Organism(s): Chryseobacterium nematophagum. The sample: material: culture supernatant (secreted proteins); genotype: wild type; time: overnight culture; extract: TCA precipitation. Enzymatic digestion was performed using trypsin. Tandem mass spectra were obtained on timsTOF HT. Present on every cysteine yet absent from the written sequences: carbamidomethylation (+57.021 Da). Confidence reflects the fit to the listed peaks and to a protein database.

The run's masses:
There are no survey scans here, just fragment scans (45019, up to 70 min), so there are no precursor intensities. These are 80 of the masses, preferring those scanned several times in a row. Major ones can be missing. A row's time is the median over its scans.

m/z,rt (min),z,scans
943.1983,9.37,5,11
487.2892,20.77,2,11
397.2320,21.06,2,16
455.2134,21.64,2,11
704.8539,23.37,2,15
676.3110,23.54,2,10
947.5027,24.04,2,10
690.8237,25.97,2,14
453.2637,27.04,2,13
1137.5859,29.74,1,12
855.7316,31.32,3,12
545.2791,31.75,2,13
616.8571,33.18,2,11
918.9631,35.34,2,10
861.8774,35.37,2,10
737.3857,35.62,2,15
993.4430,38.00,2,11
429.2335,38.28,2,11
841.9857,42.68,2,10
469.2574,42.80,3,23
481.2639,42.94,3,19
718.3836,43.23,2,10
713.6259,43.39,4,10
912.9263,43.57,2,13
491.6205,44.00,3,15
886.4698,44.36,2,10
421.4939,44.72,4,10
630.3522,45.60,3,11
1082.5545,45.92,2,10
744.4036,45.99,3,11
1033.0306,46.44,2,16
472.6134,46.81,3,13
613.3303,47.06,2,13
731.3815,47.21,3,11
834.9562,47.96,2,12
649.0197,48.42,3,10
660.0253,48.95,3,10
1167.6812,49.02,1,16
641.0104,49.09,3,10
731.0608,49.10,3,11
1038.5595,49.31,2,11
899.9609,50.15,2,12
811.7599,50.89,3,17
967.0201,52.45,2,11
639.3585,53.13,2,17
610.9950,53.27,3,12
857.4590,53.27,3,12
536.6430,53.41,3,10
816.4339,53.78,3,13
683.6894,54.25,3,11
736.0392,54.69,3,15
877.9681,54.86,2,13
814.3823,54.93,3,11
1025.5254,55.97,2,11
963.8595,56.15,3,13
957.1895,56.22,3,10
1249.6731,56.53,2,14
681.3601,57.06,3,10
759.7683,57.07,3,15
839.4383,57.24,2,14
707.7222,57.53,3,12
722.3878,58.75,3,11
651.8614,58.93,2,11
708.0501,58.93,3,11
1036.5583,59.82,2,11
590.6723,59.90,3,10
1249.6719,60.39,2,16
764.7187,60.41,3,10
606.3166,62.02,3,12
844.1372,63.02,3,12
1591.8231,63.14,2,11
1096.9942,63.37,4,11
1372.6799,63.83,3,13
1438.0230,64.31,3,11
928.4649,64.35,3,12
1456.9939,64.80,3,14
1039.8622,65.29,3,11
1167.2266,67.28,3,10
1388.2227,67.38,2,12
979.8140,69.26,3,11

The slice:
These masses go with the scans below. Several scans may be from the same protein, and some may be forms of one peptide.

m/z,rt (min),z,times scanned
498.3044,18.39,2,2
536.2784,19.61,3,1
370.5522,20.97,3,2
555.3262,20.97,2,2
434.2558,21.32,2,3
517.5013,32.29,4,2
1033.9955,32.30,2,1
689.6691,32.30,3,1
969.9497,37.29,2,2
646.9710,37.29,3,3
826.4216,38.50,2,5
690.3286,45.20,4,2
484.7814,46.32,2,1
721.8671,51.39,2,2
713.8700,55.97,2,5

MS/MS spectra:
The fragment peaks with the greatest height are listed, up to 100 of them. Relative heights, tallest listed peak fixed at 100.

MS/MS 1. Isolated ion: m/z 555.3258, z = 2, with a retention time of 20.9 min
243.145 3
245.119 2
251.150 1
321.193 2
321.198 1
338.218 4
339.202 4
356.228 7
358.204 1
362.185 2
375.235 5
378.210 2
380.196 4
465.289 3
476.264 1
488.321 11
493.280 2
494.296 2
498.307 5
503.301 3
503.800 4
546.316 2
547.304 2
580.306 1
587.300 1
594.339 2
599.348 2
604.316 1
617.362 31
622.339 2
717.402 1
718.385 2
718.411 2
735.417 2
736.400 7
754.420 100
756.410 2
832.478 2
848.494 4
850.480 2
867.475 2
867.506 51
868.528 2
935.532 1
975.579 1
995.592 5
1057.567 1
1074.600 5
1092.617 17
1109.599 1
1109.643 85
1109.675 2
Interpreted peaks: 375.235 -> y3, 488.321 -> y4, 617.362 -> y5, 754.420 -> y6, 867.506 -> y7, 995.592 -> y8, 498.307 -> y8++, 243.145 -> b2, 356.228 -> b3, 493.280 -> b4, 622.339 -> b5, 735.417 -> b6, 848.494 -> b7, 935.532 -> b8, 358.204 -> y3-NH3, 599.348 -> y5-H2O, 736.400 -> y6-H2O, 850.480 -> y7-NH3, 338.218 -> b3-H2O, 339.202 -> b3-NH3, 476.264 -> b4-NH3, 604.316 -> b5-H2O, 717.402 -> b6-H2O, 718.385 -> b6-NH3, 594.339 -> a5, 546.316 -> precursor-H2O++, 1109.643 -> precursor, 251.150 -> internal LH, 362.185 -> internal LHE-H2O, 380.196 -> internal LHE
Candidate: NKLHEIISR
Confidence: 0.99
Alternative assignments: none

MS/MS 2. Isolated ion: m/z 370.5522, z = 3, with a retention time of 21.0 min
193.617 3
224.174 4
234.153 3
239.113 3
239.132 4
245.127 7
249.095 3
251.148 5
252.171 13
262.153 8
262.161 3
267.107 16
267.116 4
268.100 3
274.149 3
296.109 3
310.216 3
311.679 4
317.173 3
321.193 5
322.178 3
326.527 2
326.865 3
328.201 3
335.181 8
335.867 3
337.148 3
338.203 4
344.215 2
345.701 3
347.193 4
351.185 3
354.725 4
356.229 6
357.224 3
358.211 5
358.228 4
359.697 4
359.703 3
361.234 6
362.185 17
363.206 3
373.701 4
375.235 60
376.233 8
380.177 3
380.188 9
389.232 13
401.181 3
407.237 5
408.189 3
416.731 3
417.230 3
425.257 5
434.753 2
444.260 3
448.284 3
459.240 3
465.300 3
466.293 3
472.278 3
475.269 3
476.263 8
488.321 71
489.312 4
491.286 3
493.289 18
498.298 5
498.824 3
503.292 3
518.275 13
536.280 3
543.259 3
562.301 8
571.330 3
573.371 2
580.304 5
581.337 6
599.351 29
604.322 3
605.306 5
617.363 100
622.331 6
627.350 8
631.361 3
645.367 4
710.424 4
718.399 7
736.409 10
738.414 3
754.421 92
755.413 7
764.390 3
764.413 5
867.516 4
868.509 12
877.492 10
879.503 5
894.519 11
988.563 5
The same neutral mass as scan 1, at another charge and at about the same time. Shared peaks include that scan's b3, b4, b5, y3, y4, y5 and y6.
Interpreted peaks: 262.153 -> y2, 375.235 -> y3, 488.321 -> y4, 617.363 -> y5, 754.421 -> y6, 356.229 -> b3, 493.289 -> b4, 622.331 -> b5, 245.127 -> y2-NH3, 357.224 -> y3-H2O, 358.211 -> y3-NH3, 599.351 -> y5-H2O, 736.409 -> y6-H2O, 476.263 -> b4-NH3, 604.322 -> b5-H2O, 605.306 -> b5-NH3, 359.697 -> b6-NH3++, 239.113 -> internal HE-CO, 267.107 -> internal HE
Candidate: NKLHEIISR
Confidence: 0.99
Alternative assignments: none

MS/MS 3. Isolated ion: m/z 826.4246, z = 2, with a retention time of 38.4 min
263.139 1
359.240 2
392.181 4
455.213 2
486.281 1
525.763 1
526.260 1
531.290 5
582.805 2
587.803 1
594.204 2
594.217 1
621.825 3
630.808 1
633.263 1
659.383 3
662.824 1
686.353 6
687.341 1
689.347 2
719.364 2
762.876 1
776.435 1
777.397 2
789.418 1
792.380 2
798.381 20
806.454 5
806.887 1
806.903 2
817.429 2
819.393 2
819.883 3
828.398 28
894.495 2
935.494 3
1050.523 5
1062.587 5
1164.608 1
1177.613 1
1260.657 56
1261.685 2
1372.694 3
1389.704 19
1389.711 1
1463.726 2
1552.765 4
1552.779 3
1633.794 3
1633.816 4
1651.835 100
Interpreted peaks: 359.240 -> y3, 531.290 -> y5, 659.383 -> y6, 806.454 -> y7, 935.494 -> y8, 1050.523 -> y9, 525.763 -> y9++, 1260.657 -> y11, 1389.704 -> y12, 1552.765 -> y13, 263.139 -> b2, 392.181 -> b3, 789.418 -> y7-NH3, 621.825 -> y11-H2O++, 686.353 -> y12-H2O++, 1651.835 -> precursor, 455.213 -> internal EPID, 526.260 -> y9++ iso1
Candidate: VYEPIDEFKGDIAR
Confidence: 0.99
Alternative assignments: none

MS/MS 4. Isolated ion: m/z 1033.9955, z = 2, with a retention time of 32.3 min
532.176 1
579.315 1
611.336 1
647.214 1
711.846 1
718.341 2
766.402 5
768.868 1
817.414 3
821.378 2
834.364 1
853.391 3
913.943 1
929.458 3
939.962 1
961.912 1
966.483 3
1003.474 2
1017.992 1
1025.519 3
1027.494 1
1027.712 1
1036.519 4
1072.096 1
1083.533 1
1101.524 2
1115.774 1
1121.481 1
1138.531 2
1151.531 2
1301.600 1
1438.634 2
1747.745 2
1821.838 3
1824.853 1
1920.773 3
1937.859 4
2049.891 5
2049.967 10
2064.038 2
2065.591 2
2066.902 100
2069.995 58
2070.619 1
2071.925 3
Interpreted peaks: 853.391 -> y6, 966.483 -> y7, 1138.531 -> y9, 1301.600 -> y10, 1438.634 -> y11, 1824.853 -> y14, 766.402 -> b6, 929.458 -> b7, 1101.524 -> b9, 1121.481 -> y9-NH3, 611.336 -> b5-H2O, 718.341 -> b12-NH3++
Candidate: KNISWHYGDLTHYYNR
Confidence: 0.90
Alternative assignments: none

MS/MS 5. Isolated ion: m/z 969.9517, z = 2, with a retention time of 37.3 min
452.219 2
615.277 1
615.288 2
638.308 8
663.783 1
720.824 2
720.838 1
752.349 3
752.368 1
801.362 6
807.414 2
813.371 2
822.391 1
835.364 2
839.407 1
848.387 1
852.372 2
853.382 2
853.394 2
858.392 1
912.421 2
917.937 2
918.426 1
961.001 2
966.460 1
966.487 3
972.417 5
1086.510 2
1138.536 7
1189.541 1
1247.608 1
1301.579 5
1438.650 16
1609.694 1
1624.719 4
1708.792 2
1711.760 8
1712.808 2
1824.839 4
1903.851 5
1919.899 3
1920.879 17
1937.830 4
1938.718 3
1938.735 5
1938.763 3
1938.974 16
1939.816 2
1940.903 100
Relative to scan 4, this peptide measures about 128.09 Da lighter. The peaks in common include scan 4's y6, y7, y9, y10, y11 and y14. Moved by the same mass: that scan's b6 to 638.308 (b5 here), b7 to 801.362 (b6 here).
Interpreted peaks: 452.219 -> y3, 615.288 -> y4, 752.349 -> y5, 853.394 -> y6, 966.487 -> y7, 1138.536 -> y9, 1301.579 -> y10, 1438.650 -> y11, 1624.719 -> y12, 1711.760 -> y13, 1824.839 -> y14, 638.308 -> b5, 801.362 -> b6, 858.392 -> b7, 1086.510 -> b9
Candidate: NISWHYGDLTHYYNR
Confidence: 0.99
Alternative assignments: none

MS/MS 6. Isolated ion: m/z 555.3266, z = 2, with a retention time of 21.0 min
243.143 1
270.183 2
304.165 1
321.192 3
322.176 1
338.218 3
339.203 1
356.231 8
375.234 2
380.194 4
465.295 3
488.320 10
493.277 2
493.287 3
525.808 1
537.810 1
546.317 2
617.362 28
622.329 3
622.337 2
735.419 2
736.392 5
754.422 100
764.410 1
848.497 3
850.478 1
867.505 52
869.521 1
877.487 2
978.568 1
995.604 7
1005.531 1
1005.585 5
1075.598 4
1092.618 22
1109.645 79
The same precursor as scan 1 and at about the same time. Recurring here: scan 1's b6, b7, y3, y4, y5, y6, y7 and y8.
Interpreted peaks: 375.234 -> y3, 488.320 -> y4, 617.362 -> y5, 754.422 -> y6, 867.505 -> y7, 995.604 -> y8, 243.143 -> b2, 356.231 -> b3, 493.287 -> b4, 622.329 -> b5, 735.419 -> b6, 848.497 -> b7, 850.478 -> y7-NH3, 978.568 -> y8-NH3, 338.218 -> b3-H2O, 339.203 -> b3-NH3, 465.295 -> a4, 546.317 -> precursor-H2O++, 1109.645 -> precursor, 380.194 -> internal LHE, 493.277 -> internal LHEI
Candidate: NKLHEIISR
Confidence: 0.99
Alternative assignments: none

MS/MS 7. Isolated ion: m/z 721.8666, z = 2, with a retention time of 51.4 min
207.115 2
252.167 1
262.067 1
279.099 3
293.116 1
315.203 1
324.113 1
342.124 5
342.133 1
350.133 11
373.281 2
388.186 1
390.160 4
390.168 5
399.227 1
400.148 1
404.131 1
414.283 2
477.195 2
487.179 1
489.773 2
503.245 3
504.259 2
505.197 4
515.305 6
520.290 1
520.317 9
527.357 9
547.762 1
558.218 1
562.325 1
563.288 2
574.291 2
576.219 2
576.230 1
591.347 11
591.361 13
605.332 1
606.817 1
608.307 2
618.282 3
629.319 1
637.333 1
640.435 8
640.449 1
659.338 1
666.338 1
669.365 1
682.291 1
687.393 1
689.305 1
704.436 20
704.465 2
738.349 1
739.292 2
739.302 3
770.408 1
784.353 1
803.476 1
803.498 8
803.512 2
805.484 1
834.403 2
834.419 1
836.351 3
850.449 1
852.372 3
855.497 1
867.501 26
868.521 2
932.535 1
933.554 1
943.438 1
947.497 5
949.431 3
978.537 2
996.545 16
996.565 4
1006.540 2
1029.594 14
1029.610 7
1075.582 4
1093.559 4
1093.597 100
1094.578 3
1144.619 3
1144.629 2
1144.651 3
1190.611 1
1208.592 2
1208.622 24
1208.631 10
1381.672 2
Interpreted peaks: 373.281 -> y3, 520.317 -> y4, 591.347 -> y5, 704.436 -> y6, 867.501 -> y7, 996.545 -> y8, 1093.597 -> y9, 1208.622 -> y10, 350.133 -> b3, 576.230 -> b5, 739.292 -> b6, 852.372 -> b7, 527.357 -> y5-CH4SO, 640.435 -> y6-CH4SO, 803.498 -> y7-CH4SO, 978.537 -> y8-H2O, 489.773 -> y8-H2O++, 1029.594 -> y9-CH4SO, 1075.582 -> y9-H2O, 1144.619 -> y10-CH4SO, 1190.611 -> y10-H2O, 558.218 -> b5-H2O, 207.115 -> a2, 279.099 -> internal YD, 390.168 -> internal PEY, 574.291 -> internal PEYIA
Candidate: AYDPEYIAM[Oxidation]LLK
Confidence: 0.99
Alternative assignments: none

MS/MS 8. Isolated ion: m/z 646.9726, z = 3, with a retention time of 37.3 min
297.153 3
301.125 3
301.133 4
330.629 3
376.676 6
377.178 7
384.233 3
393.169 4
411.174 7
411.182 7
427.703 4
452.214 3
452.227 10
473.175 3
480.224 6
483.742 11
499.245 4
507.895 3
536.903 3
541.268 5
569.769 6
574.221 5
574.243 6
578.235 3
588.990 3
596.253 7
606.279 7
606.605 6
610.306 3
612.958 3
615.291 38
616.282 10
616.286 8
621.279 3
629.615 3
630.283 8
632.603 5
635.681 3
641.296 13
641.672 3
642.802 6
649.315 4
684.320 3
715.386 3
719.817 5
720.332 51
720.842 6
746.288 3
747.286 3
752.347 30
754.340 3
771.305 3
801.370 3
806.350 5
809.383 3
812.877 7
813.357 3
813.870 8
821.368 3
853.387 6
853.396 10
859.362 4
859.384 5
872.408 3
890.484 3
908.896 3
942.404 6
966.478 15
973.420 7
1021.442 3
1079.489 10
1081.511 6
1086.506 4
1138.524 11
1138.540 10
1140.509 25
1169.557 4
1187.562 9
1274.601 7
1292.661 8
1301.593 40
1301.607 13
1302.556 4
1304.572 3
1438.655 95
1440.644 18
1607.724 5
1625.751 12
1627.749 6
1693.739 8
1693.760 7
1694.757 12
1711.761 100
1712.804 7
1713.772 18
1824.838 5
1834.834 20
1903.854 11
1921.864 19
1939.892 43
The same neutral mass as scan 5, at another charge and at about the same time. The peaks in common include scan 5's y5, y6, y7, y9, y10, y11, y13 and y14.
Interpreted peaks: 452.227 -> y3, 615.291 -> y4, 752.347 -> y5, 376.676 -> y5++, 853.396 -> y6, 966.478 -> y7, 483.742 -> y7++, 1081.511 -> y8, 1138.524 -> y9, 569.769 -> y9++, 1301.593 -> y10, 1438.655 -> y11, 812.877 -> y12++, 1711.761 -> y13, 1824.838 -> y14, 801.370 -> b6, 973.420 -> b8, 1086.506 -> b9, 1187.562 -> b10, 1607.724 -> y12-NH3, 1693.760 -> y13-H2O, 1694.757 -> y13-NH3, 297.153 -> b3-H2O, 621.279 -> b5-NH3, 1169.557 -> b10-H2O, 641.296 -> precursor-NH3+++, 393.169 -> internal SWH-H2O, 411.182 -> internal SWH, 473.175 -> internal HYGD, 574.243 -> internal SWHY, 578.235 -> internal HYYN
Candidate: NISWHYGDLTHYYNR
Confidence: 0.99
Alternative assignments: none

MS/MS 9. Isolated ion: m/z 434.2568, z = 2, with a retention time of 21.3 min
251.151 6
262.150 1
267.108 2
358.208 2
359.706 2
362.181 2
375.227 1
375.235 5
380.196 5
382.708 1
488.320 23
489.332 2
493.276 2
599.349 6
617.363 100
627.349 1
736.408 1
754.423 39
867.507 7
Relative to scan 2, this peptide measures about 242.14 Da lighter. Recurring here: scan 2's y2, y3, y4, y5 and y6. Moved by the same mass: that scan's b4 to 251.151 (b2 here), b5 to 380.196 (b3 here).
Interpreted peaks: 262.150 -> y2, 375.235 -> y3, 488.320 -> y4, 617.363 -> y5, 754.423 -> y6, 251.151 -> b2, 380.196 -> b3, 493.276 -> b4, 358.208 -> y3-NH3, 599.349 -> y5-H2O, 736.408 -> y6-H2O, 362.181 -> b3-H2O, 867.507 -> precursor, 267.108 -> internal HE
Candidate: LHEIISR
Confidence: 0.99
Alternative assignments: none

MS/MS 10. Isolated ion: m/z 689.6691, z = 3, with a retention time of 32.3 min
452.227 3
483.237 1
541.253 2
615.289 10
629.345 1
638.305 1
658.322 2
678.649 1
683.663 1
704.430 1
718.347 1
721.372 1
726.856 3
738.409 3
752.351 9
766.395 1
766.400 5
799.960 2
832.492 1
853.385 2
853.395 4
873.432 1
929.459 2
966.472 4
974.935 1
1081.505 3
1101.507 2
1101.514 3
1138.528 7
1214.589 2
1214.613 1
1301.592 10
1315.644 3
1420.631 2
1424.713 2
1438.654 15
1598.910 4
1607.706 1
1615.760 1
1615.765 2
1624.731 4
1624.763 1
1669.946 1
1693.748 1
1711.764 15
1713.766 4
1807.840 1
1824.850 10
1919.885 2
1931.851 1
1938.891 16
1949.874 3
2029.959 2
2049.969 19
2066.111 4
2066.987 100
The same neutral mass as scan 4, in a different charge state and at about the same time. The peaks in common include that scan's b7, b9, y6, y7, y9, y10, y11 and y14.
Interpreted peaks: 452.227 -> y3, 615.289 -> y4, 752.351 -> y5, 853.395 -> y6, 966.472 -> y7, 1081.505 -> y8, 541.253 -> y8++, 1138.528 -> y9, 1301.592 -> y10, 1438.654 -> y11, 1624.731 -> y12, 1711.764 -> y13, 1824.850 -> y14, 1938.891 -> y15, 629.345 -> b5, 766.400 -> b6, 929.459 -> b7, 1101.514 -> b9, 1214.589 -> b10, 1315.644 -> b11, 658.322 -> b11++, 726.856 -> b12++, 1615.765 -> b13, 1420.631 -> y11-H2O, 1607.706 -> y12-NH3, 1693.748 -> y13-H2O, 718.347 -> b12-NH3++, 738.409 -> a6, 683.663 -> precursor-H2O+++, 2066.987 -> precursor
Candidate: KNISWHYGDLTHYYNR
Confidence: 0.99
Alternative assignments: none

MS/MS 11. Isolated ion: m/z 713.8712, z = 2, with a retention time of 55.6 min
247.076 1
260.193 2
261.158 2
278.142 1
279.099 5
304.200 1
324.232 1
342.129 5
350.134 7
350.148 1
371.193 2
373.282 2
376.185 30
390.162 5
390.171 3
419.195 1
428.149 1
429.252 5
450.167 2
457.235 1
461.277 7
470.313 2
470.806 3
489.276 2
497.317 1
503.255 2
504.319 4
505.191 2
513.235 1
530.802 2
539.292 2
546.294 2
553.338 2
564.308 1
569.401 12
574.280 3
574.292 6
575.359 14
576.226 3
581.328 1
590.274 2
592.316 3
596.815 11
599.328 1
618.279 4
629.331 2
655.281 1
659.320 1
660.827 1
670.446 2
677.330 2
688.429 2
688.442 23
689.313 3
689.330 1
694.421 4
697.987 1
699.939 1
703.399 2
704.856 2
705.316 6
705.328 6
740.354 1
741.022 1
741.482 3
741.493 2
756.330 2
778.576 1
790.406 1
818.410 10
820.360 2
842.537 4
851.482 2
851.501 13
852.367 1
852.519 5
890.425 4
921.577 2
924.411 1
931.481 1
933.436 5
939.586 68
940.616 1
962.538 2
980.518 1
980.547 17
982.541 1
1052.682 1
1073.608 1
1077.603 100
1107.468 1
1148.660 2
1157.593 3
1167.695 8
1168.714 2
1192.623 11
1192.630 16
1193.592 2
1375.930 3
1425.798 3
Compared with scan 7, this peptide measures about 15.99 Da lighter. The peaks in common include that scan's b3, b5, b7 and y3. Moved by the same mass: scan 7's y4 to 504.319, y5 to 575.359, y6 to 688.442, y7 to 851.501, y8 to 980.547.
Interpreted peaks: 260.193 -> y2, 373.282 -> y3, 504.319 -> y4, 575.359 -> y5, 688.442 -> y6, 851.501 -> y7, 980.547 -> y8, 1077.603 -> y9, 1192.630 -> y10, 596.815 -> y10++, 350.134 -> b3, 576.226 -> b5, 852.367 -> b7, 962.538 -> y8-H2O, 704.856 -> precursor-H2O++, 342.129 -> internal DPE, 390.162 -> internal PEY, 429.252 -> internal IAML, 505.191 -> internal YDPE, 705.328 -> internal PEYIAM
Candidate: AYDPEYIAMLLK
Confidence: 0.99
Alternative assignments: none

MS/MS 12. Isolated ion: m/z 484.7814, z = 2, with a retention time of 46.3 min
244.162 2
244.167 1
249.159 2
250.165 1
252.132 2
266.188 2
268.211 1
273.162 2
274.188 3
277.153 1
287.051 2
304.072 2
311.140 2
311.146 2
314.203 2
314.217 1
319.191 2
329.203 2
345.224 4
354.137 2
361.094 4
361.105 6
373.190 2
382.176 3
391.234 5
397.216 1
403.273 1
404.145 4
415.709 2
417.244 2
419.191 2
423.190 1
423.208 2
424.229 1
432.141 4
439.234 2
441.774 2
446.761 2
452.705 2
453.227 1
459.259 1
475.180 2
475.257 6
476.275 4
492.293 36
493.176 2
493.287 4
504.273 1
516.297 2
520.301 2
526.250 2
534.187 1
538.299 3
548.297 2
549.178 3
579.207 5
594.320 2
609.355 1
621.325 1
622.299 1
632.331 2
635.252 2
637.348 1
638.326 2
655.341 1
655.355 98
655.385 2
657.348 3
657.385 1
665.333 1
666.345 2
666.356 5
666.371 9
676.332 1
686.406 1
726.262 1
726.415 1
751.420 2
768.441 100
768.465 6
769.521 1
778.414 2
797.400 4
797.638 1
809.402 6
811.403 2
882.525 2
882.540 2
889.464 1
Interpreted peaks: 274.188 -> y2, 345.224 -> y3, 492.293 -> y4, 655.355 -> y5, 768.441 -> y6, 314.203 -> b3, 638.326 -> y5-NH3, 751.420 -> y6-NH3, 459.259 -> b4-H2O, 249.159 -> internal LY-CO, 277.153 -> internal LY, 311.140 -> internal YF, 382.176 -> internal YFA
Candidate: SLLYFAVR
Confidence: 0.99
Alternative assignments: none

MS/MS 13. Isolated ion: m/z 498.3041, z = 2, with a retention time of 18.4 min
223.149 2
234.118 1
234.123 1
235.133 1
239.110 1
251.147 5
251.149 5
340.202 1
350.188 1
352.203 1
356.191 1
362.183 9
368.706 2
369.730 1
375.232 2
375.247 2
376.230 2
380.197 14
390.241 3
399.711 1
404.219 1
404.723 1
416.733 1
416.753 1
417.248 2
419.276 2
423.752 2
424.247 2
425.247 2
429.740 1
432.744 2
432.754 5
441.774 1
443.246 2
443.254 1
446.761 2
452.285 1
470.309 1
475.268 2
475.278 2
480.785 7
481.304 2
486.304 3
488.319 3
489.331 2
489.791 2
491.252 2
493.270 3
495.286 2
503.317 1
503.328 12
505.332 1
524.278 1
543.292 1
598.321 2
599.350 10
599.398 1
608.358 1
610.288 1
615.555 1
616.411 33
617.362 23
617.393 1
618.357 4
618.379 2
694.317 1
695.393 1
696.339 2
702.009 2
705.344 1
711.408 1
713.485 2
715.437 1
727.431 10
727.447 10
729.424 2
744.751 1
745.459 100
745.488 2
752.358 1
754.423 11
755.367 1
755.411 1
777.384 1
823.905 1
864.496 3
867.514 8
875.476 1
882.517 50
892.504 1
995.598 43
Relative to scan 9, the neutral mass is about 128.09 Da heavier. The peaks in common include that scan's b2, b3 and b4. Moved by the same mass: that scan's y2 to 390.241 (y3 here), y3 to 503.328 (y4 here), y4 to 616.411 (y5 here), y5 to 745.459 (y6 here), y6 to 882.517 (y7 here).
Interpreted peaks: 390.241 -> y3, 503.328 -> y4, 616.411 -> y5, 745.459 -> y6, 882.517 -> y7, 251.149 -> b2, 380.197 -> b3, 493.270 -> b4, 425.247 -> b7++, 486.304 -> y4-NH3, 599.398 -> y5-NH3, 727.447 -> y6-H2O, 864.496 -> y7-H2O, 432.754 -> y7-H2O++, 362.183 -> b3-H2O, 475.268 -> b4-H2O, 416.733 -> b7-NH3++, 352.203 -> a3, 489.791 -> precursor-NH3++, 995.598 -> precursor, 443.246 -> internal EIIS, 470.309 -> internal IISR
Candidate: LHEIISRK
Confidence: 0.99
Alternative assignments: none

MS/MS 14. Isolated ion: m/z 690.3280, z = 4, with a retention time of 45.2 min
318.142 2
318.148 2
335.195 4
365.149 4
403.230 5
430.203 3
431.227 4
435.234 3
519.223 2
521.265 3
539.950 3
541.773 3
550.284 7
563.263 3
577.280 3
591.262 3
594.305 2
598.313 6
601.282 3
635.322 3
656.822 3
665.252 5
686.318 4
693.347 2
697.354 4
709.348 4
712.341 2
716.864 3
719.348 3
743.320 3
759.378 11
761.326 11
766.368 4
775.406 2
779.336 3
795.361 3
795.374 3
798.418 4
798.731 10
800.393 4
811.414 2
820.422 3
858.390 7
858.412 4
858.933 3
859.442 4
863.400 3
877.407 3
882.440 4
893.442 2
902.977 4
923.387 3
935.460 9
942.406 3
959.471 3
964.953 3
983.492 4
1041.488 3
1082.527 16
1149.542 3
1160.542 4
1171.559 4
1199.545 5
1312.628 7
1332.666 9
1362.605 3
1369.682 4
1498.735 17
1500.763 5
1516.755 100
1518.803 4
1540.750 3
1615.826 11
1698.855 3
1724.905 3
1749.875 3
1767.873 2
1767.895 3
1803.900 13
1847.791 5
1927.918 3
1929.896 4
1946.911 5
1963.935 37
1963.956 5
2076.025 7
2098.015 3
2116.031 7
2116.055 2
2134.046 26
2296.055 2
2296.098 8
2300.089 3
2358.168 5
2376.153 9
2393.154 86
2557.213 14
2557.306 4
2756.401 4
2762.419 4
Interpreted peaks: 335.195 -> y3, 550.284 -> y5, 697.354 -> y6, 935.460 -> y8, 1082.527 -> y9, 541.773 -> y9++, 598.313 -> y10++, 1332.666 -> y11, 1516.755 -> y13, 1615.826 -> y14, 858.933 -> y15++, 1803.900 -> y16, 1963.935 -> y17, 2134.046 -> y19, 766.368 -> y20+++, 798.731 -> y21+++, 2557.213 -> y22, 365.149 -> b3, 795.361 -> b7, 431.227 -> y4-H2O, 1498.735 -> y13-H2O, 1698.855 -> y15-H2O, 893.442 -> y16-H2O++, 1946.911 -> y17-NH3, 2116.031 -> y19-H2O, 2376.153 -> y21-H2O, 665.252 -> b6-NH3, 318.148 -> internal PYG, 435.234 -> internal PSHI, 591.262 -> internal PYGIC, 859.442 -> y15++ iso1
Candidate: SNYPYGICSTVPSHIFHTFTNTSK
Confidence: 0.99
Alternative assignments: none

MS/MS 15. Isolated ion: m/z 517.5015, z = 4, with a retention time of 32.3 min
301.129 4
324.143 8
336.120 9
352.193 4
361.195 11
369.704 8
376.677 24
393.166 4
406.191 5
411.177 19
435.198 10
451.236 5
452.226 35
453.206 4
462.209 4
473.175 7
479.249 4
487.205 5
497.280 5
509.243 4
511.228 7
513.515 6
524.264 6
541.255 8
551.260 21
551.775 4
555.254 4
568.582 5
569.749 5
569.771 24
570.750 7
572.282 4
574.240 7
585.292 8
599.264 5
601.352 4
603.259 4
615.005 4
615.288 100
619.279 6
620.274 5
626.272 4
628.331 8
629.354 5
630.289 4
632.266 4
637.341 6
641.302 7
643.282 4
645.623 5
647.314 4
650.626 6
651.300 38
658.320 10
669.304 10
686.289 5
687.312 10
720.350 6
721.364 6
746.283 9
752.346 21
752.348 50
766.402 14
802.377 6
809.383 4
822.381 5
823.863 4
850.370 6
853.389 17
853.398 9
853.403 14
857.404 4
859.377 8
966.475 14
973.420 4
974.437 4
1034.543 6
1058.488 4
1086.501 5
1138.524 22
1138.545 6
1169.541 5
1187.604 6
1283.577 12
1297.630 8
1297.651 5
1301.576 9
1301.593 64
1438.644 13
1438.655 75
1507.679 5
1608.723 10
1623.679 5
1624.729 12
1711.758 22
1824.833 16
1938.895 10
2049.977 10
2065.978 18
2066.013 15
Same neutral mass as scan 4, in a different charge state and at about the same time. The peaks in common include that scan's b6, y6, y7, y9, y10, y11 and y14.
Interpreted peaks: 452.226 -> y3, 615.288 -> y4, 752.348 -> y5, 376.677 -> y5++, 853.398 -> y6, 966.475 -> y7, 541.255 -> y8++, 1138.524 -> y9, 569.771 -> y9++, 1301.593 -> y10, 651.300 -> y10++, 1438.655 -> y11, 1624.729 -> y12, 1711.758 -> y13, 1824.833 -> y14, 1938.895 -> y15, 766.402 -> b6, 551.260 -> b9++, 658.320 -> b11++, 435.198 -> y3-NH3, 1283.577 -> y10-H2O, 1297.630 -> b11-H2O, 301.129 -> internal HY, 336.120 -> internal YGD, 393.166 -> internal SWH-H2O, 411.177 -> internal SWH, 473.175 -> internal HYGD, 524.264 -> internal ISWH, 574.240 -> internal SWHY
Candidate: KNISWHYGDLTHYYNR
Confidence: 0.99
Alternative assignments: none

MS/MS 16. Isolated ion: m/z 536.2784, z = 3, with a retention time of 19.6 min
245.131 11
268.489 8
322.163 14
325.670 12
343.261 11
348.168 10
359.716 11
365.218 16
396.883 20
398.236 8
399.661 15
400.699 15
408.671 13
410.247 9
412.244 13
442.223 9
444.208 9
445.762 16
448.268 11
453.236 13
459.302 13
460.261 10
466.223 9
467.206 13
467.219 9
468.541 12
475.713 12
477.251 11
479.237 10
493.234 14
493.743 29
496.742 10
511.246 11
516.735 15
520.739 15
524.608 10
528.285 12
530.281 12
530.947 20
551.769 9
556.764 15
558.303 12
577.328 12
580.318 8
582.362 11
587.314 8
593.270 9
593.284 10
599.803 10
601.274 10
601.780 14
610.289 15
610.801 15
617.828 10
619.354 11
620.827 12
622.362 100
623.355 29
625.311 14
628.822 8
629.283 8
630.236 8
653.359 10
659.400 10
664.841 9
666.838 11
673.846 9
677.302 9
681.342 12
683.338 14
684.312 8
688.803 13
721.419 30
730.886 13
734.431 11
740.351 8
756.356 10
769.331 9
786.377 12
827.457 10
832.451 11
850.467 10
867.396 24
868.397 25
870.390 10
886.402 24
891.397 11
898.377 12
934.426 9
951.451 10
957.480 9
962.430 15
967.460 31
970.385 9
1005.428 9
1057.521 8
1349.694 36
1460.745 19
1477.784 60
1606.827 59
Interpreted peaks: 459.302 -> y4, 622.362 -> y5, 721.419 -> y6, 850.467 -> y7, 617.828 -> y10++, 1349.694 -> y11, 1477.784 -> y12, 322.163 -> b5++, 886.402 -> b7, 493.234 -> b8++, 610.289 -> b10++, 666.838 -> b11++, 832.451 -> y7-H2O, 1460.745 -> y12-NH3, 730.886 -> y12-NH3++, 625.311 -> b5-H2O, 868.397 -> b7-H2O, 967.460 -> b8-H2O, 601.274 -> b10-H2O++, 601.780 -> b10-NH3++, 530.281 -> precursor-H2O+++, 1606.827 -> precursor
Candidate: EKDRNNEVYAIQK
Confidence: 0.99
Alternative assignments: none

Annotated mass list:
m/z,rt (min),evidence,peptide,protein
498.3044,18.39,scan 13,LHEIISRK,T9SS C-terminal target domain-containing protein (A0A3M7LF51)
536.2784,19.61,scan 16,EKDRNNEVYAIQK,T9SS C-terminal target domain-containing protein (A0A3M7LF51)
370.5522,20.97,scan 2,NKLHEIISR,T9SS C-terminal target domain-containing protein (A0A3M7LF51)
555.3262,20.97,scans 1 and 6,NKLHEIISR,T9SS C-terminal target domain-containing protein (A0A3M7LF51)
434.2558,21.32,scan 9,LHEIISR,T9SS C-terminal target domain-containing protein (A0A3M7LF51)
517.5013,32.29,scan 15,KNISWHYGDLTHYYNR,T9SS C-terminal target domain-containing protein (A0A3M7LF51)
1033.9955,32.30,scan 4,KNISWHYGDLTHYYNR,T9SS C-terminal target domain-containing protein (A0A3M7LF51)
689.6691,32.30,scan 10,KNISWHYGDLTHYYNR,T9SS C-terminal target domain-containing protein (A0A3M7LF51)
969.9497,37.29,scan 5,NISWHYGDLTHYYNR,T9SS C-terminal target domain-containing protein (A0A3M7LF51)
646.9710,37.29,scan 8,NISWHYGDLTHYYNR,T9SS C-terminal target domain-containing protein (A0A3M7LF51)
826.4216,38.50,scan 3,VYEPIDEFKGDIAR,T9SS C-terminal target domain-containing protein (A0A3M7LF51)
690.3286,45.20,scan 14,SNYPYGICSTVPSHIFHTFTNTSK,T9SS C-terminal target domain-containing protein (A0A3M7LF51)
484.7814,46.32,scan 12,SLLYFAVR,T9SS C-terminal target domain-containing protein (A0A3M7LF51)
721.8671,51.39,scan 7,AYDPEYIAM[Oxidation]LLK,T9SS C-terminal target domain-containing protein (A0A3M7LF51)
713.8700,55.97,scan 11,AYDPEYIAMLLK,T9SS C-terminal target domain-containing protein (A0A3M7LF51)

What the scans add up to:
- Scans 1, 2, 3, 4, 5, 6, 7, 8, 9, 10, 11, 12, 13, 14, 15 and 16: 10 peptides of T9SS C-terminal target domain-containing protein (D1632_11065, A0A3M7LF51). These scans cover residues 37-61, 146-169, 184-205, 235-246 and 257-269 of its 623 residues.